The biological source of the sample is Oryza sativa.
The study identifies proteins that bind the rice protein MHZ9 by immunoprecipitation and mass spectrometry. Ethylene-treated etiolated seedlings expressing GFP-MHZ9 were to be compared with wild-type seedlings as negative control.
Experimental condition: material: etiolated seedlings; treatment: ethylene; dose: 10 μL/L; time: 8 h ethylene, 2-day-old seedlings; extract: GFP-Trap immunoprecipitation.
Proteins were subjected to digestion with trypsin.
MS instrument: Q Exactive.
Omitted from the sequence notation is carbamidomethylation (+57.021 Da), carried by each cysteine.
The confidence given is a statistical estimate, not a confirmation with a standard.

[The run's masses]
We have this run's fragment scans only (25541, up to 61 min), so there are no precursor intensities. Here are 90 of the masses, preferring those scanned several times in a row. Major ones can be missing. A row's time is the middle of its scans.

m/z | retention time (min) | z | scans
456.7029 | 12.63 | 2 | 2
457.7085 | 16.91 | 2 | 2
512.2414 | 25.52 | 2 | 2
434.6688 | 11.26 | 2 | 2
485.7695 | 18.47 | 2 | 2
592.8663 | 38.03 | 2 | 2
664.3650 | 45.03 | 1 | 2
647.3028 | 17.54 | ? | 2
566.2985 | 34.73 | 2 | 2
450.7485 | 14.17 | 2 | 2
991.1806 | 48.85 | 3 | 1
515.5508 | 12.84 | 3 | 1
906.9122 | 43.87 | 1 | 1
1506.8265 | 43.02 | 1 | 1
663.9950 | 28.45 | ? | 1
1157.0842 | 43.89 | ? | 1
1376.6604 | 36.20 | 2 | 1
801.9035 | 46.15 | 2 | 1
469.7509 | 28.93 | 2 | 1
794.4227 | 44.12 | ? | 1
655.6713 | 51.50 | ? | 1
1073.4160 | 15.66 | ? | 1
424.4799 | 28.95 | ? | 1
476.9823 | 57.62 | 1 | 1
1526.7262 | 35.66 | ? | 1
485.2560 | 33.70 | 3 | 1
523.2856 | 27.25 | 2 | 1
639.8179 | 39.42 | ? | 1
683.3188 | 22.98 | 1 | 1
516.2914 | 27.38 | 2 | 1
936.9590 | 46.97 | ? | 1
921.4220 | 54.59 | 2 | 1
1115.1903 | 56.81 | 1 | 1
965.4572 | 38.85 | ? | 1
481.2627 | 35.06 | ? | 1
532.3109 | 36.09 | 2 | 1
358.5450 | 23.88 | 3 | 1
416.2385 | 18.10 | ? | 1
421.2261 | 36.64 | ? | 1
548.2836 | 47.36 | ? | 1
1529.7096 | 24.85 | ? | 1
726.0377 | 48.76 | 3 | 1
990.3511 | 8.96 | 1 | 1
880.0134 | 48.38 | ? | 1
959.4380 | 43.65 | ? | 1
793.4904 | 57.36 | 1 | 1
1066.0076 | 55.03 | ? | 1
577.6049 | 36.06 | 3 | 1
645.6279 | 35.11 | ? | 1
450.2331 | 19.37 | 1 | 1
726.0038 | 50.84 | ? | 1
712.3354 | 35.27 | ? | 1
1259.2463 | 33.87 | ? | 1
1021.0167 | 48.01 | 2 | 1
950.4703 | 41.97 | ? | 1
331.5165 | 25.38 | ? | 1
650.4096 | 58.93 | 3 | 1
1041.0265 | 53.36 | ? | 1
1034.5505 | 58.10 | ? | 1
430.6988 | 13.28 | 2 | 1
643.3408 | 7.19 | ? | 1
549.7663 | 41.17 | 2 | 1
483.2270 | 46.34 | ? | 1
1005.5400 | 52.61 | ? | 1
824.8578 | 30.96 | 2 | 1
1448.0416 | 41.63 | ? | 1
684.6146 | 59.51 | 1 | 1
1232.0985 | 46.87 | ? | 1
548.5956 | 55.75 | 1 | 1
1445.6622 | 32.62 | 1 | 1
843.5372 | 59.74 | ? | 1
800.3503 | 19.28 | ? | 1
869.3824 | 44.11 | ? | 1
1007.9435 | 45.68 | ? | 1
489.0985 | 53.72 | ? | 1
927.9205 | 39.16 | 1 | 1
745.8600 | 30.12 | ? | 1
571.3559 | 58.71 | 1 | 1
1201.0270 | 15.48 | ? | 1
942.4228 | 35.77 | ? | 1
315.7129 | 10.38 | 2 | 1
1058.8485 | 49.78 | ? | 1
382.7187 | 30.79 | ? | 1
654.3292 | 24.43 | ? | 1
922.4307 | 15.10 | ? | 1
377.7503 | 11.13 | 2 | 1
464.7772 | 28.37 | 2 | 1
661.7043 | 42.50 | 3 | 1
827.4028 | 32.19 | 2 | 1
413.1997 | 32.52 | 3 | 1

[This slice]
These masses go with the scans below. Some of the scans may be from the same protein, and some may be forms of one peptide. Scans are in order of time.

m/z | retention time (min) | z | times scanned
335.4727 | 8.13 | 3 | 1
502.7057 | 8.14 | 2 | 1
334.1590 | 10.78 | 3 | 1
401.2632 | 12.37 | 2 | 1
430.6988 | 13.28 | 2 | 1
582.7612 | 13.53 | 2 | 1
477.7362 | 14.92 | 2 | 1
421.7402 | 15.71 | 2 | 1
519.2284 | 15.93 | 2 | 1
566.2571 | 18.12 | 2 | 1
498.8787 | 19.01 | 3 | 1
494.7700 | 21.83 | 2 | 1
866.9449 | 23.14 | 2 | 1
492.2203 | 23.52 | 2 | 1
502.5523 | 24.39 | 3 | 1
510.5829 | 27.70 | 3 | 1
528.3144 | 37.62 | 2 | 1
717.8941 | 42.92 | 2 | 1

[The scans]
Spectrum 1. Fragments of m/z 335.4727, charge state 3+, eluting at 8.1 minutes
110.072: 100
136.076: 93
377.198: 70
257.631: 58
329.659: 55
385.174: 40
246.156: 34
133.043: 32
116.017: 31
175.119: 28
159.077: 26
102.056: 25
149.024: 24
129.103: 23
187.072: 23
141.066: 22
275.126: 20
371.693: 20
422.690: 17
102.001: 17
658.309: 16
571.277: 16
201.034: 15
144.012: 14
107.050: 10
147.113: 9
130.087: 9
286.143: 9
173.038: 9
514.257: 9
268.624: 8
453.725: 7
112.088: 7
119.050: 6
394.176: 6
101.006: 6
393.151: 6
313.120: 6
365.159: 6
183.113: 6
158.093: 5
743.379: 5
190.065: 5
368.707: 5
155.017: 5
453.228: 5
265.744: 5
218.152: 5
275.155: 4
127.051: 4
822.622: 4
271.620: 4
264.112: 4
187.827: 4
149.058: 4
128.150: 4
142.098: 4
Leading candidate: CGESGHMAR - 0.99
From: Glycine-rich protein 2 (OJ1020_C02.12, A0A0P0VE43)
Matched peaks: 175.119 [y1], 246.156 [y2], 377.198 [y3], 514.257 [y4], 257.631 [y4^2+], 571.277 [y5], 286.143 [y5^2+], 658.309 [y6], 329.659 [y6^2+], 394.176 [y7^2+], 422.690 [y8^2+], 158.093 [y1-NH3], 385.174 [y7-H2O^2+], 133.043 [a1], 190.065 [a2], 159.077 [internal-GE-CO], 187.072 [internal-GE], 102.056 [imm(E)], 110.072 [imm(H)], 112.088 [imm(R-NH3)]

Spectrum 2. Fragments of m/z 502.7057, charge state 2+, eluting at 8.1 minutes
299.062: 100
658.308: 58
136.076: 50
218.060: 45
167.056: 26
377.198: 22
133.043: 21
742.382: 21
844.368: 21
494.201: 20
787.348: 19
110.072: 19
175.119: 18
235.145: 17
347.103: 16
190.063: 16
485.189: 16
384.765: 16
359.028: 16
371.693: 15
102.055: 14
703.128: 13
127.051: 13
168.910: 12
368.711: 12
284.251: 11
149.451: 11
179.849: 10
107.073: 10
Same neutral mass as scan 1, in a different charge state and at about the same time. Shared peaks include that scan's y1, y3 and y6.
Leading candidate: CGESGHMAR - 0.99
From: Glycine-rich protein 2 (OJ1020_C02.12, A0A0P0VE43)
Matched peaks: 175.119 [y1], 377.198 [y3], 658.308 [y6], 787.348 [y7], 844.368 [y8], 218.060 [b2], 347.103 [b3], 133.043 [a1], 190.063 [a2], 494.201 [precursor-NH3^2+], 102.055 [imm(E)], 110.072 [imm(H)]

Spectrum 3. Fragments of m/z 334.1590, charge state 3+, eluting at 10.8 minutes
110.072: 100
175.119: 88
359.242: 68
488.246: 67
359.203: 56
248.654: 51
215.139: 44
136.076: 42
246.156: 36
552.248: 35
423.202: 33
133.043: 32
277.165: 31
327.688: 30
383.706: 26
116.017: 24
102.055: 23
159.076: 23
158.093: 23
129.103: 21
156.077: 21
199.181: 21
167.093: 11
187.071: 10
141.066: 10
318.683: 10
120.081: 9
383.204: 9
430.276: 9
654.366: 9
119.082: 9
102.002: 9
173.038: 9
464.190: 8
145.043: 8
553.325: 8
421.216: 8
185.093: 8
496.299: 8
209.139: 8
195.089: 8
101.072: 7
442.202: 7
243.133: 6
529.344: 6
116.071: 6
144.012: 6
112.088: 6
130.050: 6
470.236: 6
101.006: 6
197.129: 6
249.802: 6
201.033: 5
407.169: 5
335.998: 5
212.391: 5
Leading candidate: CGETGHIAR - 0.98
From: Glycine-rich protein 2 (OJ1020_C02.12, A0A0P0VE43)
Matched peaks: 175.119 [y1], 246.156 [y2], 359.242 [y3], 496.299 [y4], 248.654 [y4^2+], 553.325 [y5], 277.165 [y5^2+], 654.366 [y6], 327.688 [y6^2+], 158.093 [y1-NH3], 318.683 [y6-H2O^2+], 383.204 [y7-H2O^2+], 133.043 [a1], 141.066 [internal-TG-H2O], 159.076 [internal-TG], 167.093 [internal-GH-CO], 187.071 [internal-GE], 195.089 [internal-GH], 102.055 [imm(E)], 110.072 [imm(H)], 112.088 [imm(R-NH3)]

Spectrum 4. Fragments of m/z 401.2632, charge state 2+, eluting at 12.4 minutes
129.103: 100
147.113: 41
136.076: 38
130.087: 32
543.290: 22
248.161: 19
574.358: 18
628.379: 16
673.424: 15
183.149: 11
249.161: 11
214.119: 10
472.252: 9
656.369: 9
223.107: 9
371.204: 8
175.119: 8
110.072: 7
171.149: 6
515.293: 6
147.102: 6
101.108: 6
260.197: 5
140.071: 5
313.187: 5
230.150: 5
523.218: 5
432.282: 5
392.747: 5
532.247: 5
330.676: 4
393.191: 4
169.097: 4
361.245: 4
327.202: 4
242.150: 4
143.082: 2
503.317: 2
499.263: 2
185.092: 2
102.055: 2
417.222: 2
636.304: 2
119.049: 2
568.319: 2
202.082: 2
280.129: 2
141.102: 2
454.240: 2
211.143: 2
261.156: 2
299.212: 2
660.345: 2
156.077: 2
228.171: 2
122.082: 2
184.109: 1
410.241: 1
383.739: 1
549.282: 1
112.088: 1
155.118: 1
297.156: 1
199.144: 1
Leading candidate: KVAAALTK - 0.99
From: Hemoglobin subunit alpha (HBA, P01966, Bos taurus) (or a close relative), a common contaminant
Matched peaks: 147.113 [y1], 248.161 [y2], 361.245 [y3], 432.282 [y4], 503.317 [y5], 574.358 [y6], 673.424 [y7], 228.171 [b2], 129.103 [y1-H2O], 130.087 [y1-NH3], 230.150 [y2-H2O], 211.143 [b2-NH3], 101.108 [a1], 392.747 [precursor-NH3^2+], 214.119 [internal-AAA], 242.150 [internal-VAA], 313.187 [internal-VAAA], 327.202 [internal-AAAL]

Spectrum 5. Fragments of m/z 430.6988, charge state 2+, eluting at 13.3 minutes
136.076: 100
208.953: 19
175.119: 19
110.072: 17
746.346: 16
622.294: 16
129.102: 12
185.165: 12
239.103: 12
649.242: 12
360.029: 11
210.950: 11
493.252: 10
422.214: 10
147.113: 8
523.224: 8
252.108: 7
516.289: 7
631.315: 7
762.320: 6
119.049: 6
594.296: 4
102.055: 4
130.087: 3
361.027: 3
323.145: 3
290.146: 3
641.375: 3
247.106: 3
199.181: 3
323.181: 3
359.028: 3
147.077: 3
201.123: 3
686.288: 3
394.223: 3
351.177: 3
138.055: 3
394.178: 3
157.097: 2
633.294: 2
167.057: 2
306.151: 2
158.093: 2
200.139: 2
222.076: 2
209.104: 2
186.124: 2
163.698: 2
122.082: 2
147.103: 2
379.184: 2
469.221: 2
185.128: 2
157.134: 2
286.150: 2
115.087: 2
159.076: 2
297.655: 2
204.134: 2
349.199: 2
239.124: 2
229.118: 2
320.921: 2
Leading candidate: VGGHAAEYG - 0.95
From: Hemoglobin subunit alpha (HBA, P01966, Bos taurus) (or a close relative), a common contaminant
Matched peaks: 239.103 [y2], 157.097 [b2], 351.177 [b4], 422.214 [b5], 493.252 [b6], 622.294 [b7], 686.288 [y7-H2O], 129.102 [a2], 186.124 [a3], 323.181 [a4], 394.223 [a5], 594.296 [a7], 209.104 [internal-HA], 252.108 [internal-GGH], 323.145 [internal-GGHA], 102.055 [imm(E)], 110.072 [imm(H)], 136.076 [imm(Y)]

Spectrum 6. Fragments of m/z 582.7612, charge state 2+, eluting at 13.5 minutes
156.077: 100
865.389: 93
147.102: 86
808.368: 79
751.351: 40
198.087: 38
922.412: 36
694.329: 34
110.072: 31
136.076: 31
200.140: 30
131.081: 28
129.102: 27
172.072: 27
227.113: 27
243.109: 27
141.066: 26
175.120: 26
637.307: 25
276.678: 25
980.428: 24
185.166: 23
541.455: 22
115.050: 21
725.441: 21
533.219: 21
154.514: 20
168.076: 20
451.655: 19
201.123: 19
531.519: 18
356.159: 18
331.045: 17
Leading candidate: GGAGGGGGGGGGFGSR - 0.98
From: Glycine-rich protein 2 (OJ1020_C02.12, A0A0P0VE43)
Matched peaks: 175.120 [y1], 637.307 [y7], 694.329 [y8], 751.351 [y9], 808.368 [y10], 865.389 [y11], 922.412 [y12], 115.050 [b2], 243.109 [b4], 168.076 [b3-H2O], 172.072 [internal-GGG]

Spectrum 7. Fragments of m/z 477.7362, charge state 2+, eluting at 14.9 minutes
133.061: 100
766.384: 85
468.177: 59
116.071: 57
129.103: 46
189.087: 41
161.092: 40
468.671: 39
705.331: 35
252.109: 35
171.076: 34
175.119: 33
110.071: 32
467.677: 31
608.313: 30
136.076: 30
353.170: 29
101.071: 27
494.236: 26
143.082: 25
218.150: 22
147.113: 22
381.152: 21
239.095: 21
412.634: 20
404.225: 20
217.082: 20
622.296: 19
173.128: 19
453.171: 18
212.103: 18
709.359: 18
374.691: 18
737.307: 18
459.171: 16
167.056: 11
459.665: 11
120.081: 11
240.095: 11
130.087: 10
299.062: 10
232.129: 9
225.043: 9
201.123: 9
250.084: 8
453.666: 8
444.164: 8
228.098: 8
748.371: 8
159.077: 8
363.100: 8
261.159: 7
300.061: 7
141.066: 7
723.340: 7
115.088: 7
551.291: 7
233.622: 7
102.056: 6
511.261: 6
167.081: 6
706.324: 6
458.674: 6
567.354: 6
Leading candidate: STGTGFQTR - 0.99
From: Xyloglucan endotransglucosylase/hydrolase (Os11g0539200, A3CC13)
Matched peaks: 175.119 [y1], 404.225 [y3], 551.291 [y4], 608.313 [y5], 709.359 [y6], 766.384 [y7], 189.087 [b2], 748.371 [y7-H2O], 374.691 [y7-H2O^2+], 171.076 [b2-H2O], 228.098 [b3-H2O], 161.092 [a2], 101.071 [imm(Q)], 120.081 [imm(F)]

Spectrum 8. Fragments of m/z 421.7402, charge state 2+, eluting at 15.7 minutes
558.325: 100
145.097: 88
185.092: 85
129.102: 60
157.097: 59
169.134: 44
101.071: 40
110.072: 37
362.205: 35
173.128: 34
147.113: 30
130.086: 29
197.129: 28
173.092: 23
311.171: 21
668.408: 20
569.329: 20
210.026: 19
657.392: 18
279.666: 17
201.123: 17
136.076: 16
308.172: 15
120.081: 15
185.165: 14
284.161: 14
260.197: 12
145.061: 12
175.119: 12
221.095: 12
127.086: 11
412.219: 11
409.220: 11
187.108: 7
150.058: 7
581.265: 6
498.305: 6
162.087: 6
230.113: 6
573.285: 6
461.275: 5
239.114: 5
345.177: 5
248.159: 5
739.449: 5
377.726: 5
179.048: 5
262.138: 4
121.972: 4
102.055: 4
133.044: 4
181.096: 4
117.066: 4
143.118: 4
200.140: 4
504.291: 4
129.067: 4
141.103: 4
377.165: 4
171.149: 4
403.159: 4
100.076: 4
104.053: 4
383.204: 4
Leading candidate: SPVPVNTK picked at isotope +1 - 0.90
From: ATP-dependent 6-phosphofructokinase (PFK, A2ZXM7)
Matched peaks: 147.113 [y1], 248.159 [y2], 362.205 [y3], 461.275 [y4], 558.325 [y5], 279.666 [y5^2+], 657.392 [y6], 377.726 [y7^2+], 185.092 [b2], 284.161 [b3], 129.102 [y1-H2O], 130.086 [y1-NH3], 345.177 [y3-NH3], 157.097 [a2], 311.171 [internal-PVN], 412.219 [internal-PVNT]

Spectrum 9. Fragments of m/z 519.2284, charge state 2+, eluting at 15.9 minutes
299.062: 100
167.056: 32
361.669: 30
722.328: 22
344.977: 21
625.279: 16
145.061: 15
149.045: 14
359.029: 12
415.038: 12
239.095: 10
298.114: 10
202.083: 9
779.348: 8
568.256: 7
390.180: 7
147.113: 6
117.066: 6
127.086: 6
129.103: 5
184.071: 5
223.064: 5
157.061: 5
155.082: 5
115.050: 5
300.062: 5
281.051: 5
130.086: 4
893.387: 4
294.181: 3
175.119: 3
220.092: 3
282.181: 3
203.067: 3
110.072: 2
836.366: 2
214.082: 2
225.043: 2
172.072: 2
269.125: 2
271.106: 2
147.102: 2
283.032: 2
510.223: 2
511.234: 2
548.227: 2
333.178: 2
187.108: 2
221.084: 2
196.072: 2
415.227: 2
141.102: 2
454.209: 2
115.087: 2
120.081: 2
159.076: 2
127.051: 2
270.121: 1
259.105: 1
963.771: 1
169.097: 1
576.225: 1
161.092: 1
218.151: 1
Leading candidate: SGGGGPGGGCFK - 0.99
From: Glycine-rich protein 2 (OJ1020_C02.12, A0A0P0VE43)
Matched peaks: 147.113 [y1], 294.181 [y2], 454.209 [y3], 511.234 [y4], 568.256 [y5], 625.279 [y6], 722.328 [y7], 361.669 [y7^2+], 779.348 [y8], 390.180 [y8^2+], 836.366 [y9], 893.387 [y10], 145.061 [b2], 202.083 [b3], 259.105 [b4], 129.103 [y1-H2O], 130.086 [y1-NH3], 127.051 [b2-H2O], 184.071 [b3-H2O], 298.114 [b5-H2O], 117.066 [a2], 510.223 [precursor-H2O^2+], 172.072 [internal-GGG], 269.125 [internal-GGGP], 576.225 [internal-PGGGCF], 120.081 [imm(F)]

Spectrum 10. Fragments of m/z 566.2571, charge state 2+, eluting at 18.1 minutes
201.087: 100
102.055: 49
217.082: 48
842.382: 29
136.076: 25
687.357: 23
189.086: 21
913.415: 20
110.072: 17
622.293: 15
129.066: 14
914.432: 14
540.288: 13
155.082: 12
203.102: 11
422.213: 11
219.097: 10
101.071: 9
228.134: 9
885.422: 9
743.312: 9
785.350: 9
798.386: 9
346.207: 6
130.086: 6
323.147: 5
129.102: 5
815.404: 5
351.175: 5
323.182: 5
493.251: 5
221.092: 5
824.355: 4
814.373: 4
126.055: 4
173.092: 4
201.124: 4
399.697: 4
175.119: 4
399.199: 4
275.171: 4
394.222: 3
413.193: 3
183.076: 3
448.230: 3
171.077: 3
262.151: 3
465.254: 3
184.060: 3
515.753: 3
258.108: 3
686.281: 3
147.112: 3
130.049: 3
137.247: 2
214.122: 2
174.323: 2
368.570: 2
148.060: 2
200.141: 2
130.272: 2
Relative to scan 5, the neutral mass is about 271.12 Da heavier. The peaks in common include scan 5's b4, b5, b6 and b7.
Leading candidate: VGGHAAEYGAEA - 0.99
From: Hemoglobin subunit alpha (HBA, P01966, Bos taurus) (or a close relative), a common contaminant
Matched peaks: 219.097 [y2], 214.122 [b3], 351.175 [b4], 422.213 [b5], 493.251 [b6], 622.293 [b7], 785.350 [b8], 842.382 [b9], 913.415 [b10], 201.087 [y2-H2O], 824.355 [b9-H2O], 129.102 [a2], 323.182 [a4], 394.222 [a5], 465.254 [a6], 885.422 [a10], 101.071 [internal-GA-CO], 129.066 [internal-GA], 221.092 [internal-YG], 258.108 [internal-GAE], 323.147 [internal-GGHA], 102.055 [imm(E)], 110.072 [imm(H)], 136.076 [imm(Y)]

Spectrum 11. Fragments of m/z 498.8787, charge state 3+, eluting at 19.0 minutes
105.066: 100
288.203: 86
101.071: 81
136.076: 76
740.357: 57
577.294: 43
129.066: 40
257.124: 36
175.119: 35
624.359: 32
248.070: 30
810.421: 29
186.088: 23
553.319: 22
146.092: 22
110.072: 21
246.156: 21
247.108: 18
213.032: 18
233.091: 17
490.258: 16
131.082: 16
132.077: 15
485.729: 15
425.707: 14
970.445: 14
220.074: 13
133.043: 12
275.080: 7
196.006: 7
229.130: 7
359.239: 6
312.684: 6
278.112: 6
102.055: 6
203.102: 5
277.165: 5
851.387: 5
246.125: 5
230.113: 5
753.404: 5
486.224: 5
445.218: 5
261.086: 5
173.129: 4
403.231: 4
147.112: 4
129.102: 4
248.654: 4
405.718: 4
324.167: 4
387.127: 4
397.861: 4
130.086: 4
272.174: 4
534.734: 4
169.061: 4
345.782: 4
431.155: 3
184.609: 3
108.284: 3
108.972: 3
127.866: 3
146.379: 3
Leading candidate: SCYNCGEAGHIAR - 0.99
From: Glycine-rich protein 2 (OJ1020_C02.12, A0A0P0VE43)
Matched peaks: 175.119 [y1], 246.156 [y2], 359.239 [y3], 248.654 [y4^2+], 553.319 [y5], 277.165 [y5^2+], 624.359 [y6], 312.684 [y6^2+], 753.404 [y7], 810.421 [y8], 405.718 [y8^2+], 970.445 [y9], 485.729 [y9^2+], 248.070 [b2], 229.130 [y2-NH3], 220.074 [a2], 102.055 [imm(E)], 110.072 [imm(H)], 133.043 [imm(C(cam))], 136.076 [imm(Y)]
Probably co-isolated: AGQYSSDLR, charge 2, m/z 498.74; its peaks: 129.066 [b2], 257.124 [b3], 288.203 [y2], 403.231 [y3], 490.258 [y4], 577.294 [y5], 740.357 [y6]

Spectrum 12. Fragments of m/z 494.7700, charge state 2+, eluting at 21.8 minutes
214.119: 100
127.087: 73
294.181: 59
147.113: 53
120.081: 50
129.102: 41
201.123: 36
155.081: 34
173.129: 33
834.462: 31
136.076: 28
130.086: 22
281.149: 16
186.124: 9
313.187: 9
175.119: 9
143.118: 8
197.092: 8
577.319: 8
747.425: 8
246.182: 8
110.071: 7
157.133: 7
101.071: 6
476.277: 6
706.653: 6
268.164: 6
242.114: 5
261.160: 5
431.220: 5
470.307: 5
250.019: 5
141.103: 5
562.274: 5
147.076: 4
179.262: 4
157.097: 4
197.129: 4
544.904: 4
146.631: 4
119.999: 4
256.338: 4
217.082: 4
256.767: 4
Leading candidate: GPSGLTTEVK - 0.99
From: Elongation factor 1-alpha (REFA1, O64937)
Matched peaks: 147.113 [y1], 246.182 [y2], 476.277 [y4], 577.319 [y5], 747.425 [y7], 834.462 [y8], 155.081 [b2], 242.114 [b3], 129.102 [y1-H2O], 130.086 [y1-NH3], 127.087 [a2], 214.119 [a3]

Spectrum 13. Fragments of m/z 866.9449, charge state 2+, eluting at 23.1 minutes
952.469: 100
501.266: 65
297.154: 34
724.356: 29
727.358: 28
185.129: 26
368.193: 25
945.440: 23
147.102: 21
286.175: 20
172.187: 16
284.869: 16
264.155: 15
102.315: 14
Leading candidate: ALTPAQAQPQPEPAADK - 0.90
From: BolA-like protein (Os01g0866600, A2ZZX8)
Matched peaks: 501.266 [y5], 727.358 [y7], 952.469 [y9], 724.356 [y14^2+], 185.129 [b2], 286.175 [b3], 297.154 [internal-PAQ], 368.193 [internal-PAQA]

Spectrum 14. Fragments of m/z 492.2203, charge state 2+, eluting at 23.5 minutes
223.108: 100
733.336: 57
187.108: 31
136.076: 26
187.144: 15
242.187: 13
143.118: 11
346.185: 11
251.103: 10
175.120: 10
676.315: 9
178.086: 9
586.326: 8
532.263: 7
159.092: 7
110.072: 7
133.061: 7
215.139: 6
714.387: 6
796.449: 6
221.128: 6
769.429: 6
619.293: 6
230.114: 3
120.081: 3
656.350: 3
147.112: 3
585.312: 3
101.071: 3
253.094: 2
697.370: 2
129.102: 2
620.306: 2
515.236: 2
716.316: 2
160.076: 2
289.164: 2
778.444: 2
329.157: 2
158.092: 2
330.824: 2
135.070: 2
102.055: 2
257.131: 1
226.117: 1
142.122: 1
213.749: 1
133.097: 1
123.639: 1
Leading candidate: SYGGSWGGGR - 0.99
From: Glycine-rich protein 2 (OJ1020_C02.12, A0A0P0VE43)
Matched peaks: 175.120 [y1], 289.164 [y3], 346.185 [y4], 532.263 [y5], 619.293 [y6], 676.315 [y7], 733.336 [y8], 251.103 [b2], 158.092 [y1-NH3], 329.157 [y4-NH3], 515.236 [y5-NH3], 716.316 [y8-NH3], 223.108 [a2], 136.076 [imm(Y)], 159.092 [imm(W)]

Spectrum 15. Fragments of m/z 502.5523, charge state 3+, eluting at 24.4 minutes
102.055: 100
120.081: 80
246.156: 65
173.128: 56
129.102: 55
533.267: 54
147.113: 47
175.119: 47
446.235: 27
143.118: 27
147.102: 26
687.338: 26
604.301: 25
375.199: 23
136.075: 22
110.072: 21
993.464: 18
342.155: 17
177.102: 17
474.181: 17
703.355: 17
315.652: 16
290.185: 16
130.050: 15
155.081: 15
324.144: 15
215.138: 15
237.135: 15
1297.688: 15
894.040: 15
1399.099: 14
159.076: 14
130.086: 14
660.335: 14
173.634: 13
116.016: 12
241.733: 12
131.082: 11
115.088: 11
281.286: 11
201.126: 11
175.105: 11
Leading candidate: GFHVDGCEASAEAR - 0.99
From: Xyloglucan endotransglucosylase/hydrolase (Os11g0539200, A3CC13)
Matched peaks: 175.119 [y1], 246.156 [y2], 375.199 [y3], 446.235 [y4], 533.267 [y5], 604.301 [y6], 342.155 [b3], 324.144 [b3-H2O], 177.102 [a2], 102.055 [imm(E)], 110.072 [imm(H)], 120.081 [imm(F)]

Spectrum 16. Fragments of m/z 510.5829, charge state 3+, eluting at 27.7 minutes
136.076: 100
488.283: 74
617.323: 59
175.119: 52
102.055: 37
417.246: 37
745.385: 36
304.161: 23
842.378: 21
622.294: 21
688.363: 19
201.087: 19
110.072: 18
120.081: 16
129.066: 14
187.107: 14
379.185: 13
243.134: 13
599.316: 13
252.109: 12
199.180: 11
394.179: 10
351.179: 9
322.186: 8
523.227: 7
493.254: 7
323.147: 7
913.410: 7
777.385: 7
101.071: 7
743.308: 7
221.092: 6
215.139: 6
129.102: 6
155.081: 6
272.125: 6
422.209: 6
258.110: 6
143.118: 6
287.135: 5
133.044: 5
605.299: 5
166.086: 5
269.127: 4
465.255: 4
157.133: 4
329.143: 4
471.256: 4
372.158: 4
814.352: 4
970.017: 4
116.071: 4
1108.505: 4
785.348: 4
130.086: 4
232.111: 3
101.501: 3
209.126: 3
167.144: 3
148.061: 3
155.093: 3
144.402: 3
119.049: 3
Relative to scan 10, the neutral mass is about 398.23 Da heavier. Recurring here: scan 10's b4, b5, b6, b7, b8, b9 and b10. Shifted by that mass: scan 10's y2 to 617.323 (y5 here).
Leading candidate: VGGHAAEYGAEALER - 0.99
From: Hemoglobin subunit alpha (HBA, P01966, Bos taurus) (or a close relative), a common contaminant
Matched peaks: 175.119 [y1], 304.161 [y2], 417.246 [y3], 209.126 [y3^2+], 488.283 [y4], 617.323 [y5], 688.363 [y6], 745.385 [y7], 351.179 [b4], 422.209 [b5], 493.254 [b6], 622.294 [b7], 785.348 [b8], 842.378 [b9], 913.410 [b10], 287.135 [y2-NH3], 471.256 [y4-NH3], 599.316 [y5-H2O], 129.102 [a2], 465.255 [a6], 101.071 [internal-GA-CO], 129.066 [internal-GA], 201.087 [internal-AE], 215.139 [internal-LE-CO], 221.092 [internal-YG], 243.134 [internal-LE], 252.109 [internal-GGH], 258.110 [internal-GAE], 272.125 [internal-AAE], 323.147 [internal-GGHA], 329.143 [internal-GAEA], 102.055 [imm(E)], 110.072 [imm(H)], 136.076 [imm(Y)]

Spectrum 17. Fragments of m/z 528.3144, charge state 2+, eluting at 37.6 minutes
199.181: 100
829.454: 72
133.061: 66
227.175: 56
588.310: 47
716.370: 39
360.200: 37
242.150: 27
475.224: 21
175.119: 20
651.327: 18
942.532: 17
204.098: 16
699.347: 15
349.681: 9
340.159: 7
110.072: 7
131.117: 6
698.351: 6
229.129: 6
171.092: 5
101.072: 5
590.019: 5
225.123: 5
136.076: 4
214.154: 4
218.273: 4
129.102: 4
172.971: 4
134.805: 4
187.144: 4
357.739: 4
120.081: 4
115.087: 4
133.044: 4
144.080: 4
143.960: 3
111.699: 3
Leading candidate: ILLQLQDGR - 0.95
From: CBS domain-containing protein (OsJ_05455, A3A3C5)
Matched peaks: 175.119 [y1], 475.224 [y4], 588.310 [y5], 716.370 [y6], 829.454 [y7], 942.532 [y8], 227.175 [b2], 698.351 [y6-H2O], 699.347 [y6-NH3], 349.681 [y6-H2O^2+], 199.181 [a2], 214.154 [internal-LQ-CO], 242.150 [internal-LQ], 101.072 [imm(Q)]

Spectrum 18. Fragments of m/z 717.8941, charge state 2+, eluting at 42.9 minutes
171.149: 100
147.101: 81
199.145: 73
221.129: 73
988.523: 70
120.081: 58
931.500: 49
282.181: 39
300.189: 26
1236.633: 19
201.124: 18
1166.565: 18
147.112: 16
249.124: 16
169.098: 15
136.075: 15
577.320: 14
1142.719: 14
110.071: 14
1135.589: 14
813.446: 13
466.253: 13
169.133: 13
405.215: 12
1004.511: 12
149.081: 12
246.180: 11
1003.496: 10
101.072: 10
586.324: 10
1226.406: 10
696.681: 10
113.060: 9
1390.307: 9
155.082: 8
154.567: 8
Against scan 12, this peptide measures about 446.25 Da heavier. Recurring here: that scan's y1, y2 and y5.
Leading candidate: VVTFGPSGLTTEVK - 0.99
From: Elongation factor 1-alpha (REFA1, O64937)
Matched peaks: 147.112 [y1], 246.180 [y2], 577.320 [y5], 931.500 [y9], 466.253 [y9^2+], 988.523 [y10], 1135.589 [y11], 1236.633 [y12], 199.145 [b2], 300.189 [b3], 282.181 [b3-H2O], 171.149 [a2], 155.082 [internal-GP], 201.124 [internal-VT], 120.081 [imm(F)]

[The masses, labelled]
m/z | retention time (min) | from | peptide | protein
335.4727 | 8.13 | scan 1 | CGESGHMAR | Glycine-rich protein 2 (A0A0P0VE43)
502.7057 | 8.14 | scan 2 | CGESGHMAR | Glycine-rich protein 2 (A0A0P0VE43)
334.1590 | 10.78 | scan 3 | CGETGHIAR | Glycine-rich protein 2 (A0A0P0VE43)
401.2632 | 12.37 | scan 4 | KVAAALTK | HBA of Bos taurus (or a close relative), a contaminant
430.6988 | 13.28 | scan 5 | VGGHAAEYG | HBA of Bos taurus (or a close relative), a contaminant
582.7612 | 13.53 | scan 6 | GGAGGGGGGGGGFGSR | Glycine-rich protein 2 (A0A0P0VE43)
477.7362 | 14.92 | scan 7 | STGTGFQTR | Xyloglucan endotransglucosylase/hydrolase (A3CC13)
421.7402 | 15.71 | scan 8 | SPVPVNTK picked at isotope +1 | PFK
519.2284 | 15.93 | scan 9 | SGGGGPGGGCFK | Glycine-rich protein 2 (A0A0P0VE43)
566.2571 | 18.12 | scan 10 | VGGHAAEYGAEA | HBA of Bos taurus (or a close relative), a contaminant
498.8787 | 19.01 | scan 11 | SCYNCGEAGHIAR | Glycine-rich protein 2 (A0A0P0VE43)
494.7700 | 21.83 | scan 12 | GPSGLTTEVK | REFA1
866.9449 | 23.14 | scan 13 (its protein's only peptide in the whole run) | ALTPAQAQPQPEPAADK | BolA-like protein (A2ZZX8) (rests on one peptide)
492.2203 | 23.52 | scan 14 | SYGGSWGGGR | Glycine-rich protein 2 (A0A0P0VE43)
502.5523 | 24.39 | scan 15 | GFHVDGCEASAEAR | Xyloglucan endotransglucosylase/hydrolase (A3CC13)
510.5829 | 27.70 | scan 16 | VGGHAAEYGAEALER | HBA of Bos taurus (or a close relative), a contaminant
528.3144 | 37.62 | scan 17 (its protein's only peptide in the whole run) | ILLQLQDGR | CBS domain-containing protein (A3A3C5) (rests on one peptide)
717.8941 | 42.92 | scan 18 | VVTFGPSGLTTEVK | REFA1

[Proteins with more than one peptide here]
- Scans 1, 2, 3, 6, 9, 11 and 14: 6 peptides of Glycine-rich protein 2 (OJ1020_C02.12, A0A0P0VE43). These scans cover residues 80-95, 106-115, 117-137, 196-204 and 225-237 of its 241 residues.
- Scans 4, 5, 10 and 16: 4 peptides of Hemoglobin subunit alpha (HBA, P01966, Bos taurus), a common contaminant. These scans cover residues 18-32 and 62-69 of its 142 residues.
- Scans 7 and 15: 2 peptides of Xyloglucan endotransglucosylase/hydrolase (Os11g0539200, A3CC13). These scans cover residues 63-71 and 224-237 of its 295 residues.
- Scans 12 and 18: 2 peptides of Elongation factor 1-alpha (REFA1, O64937). These scans cover residues 265-278 of its 447 residues.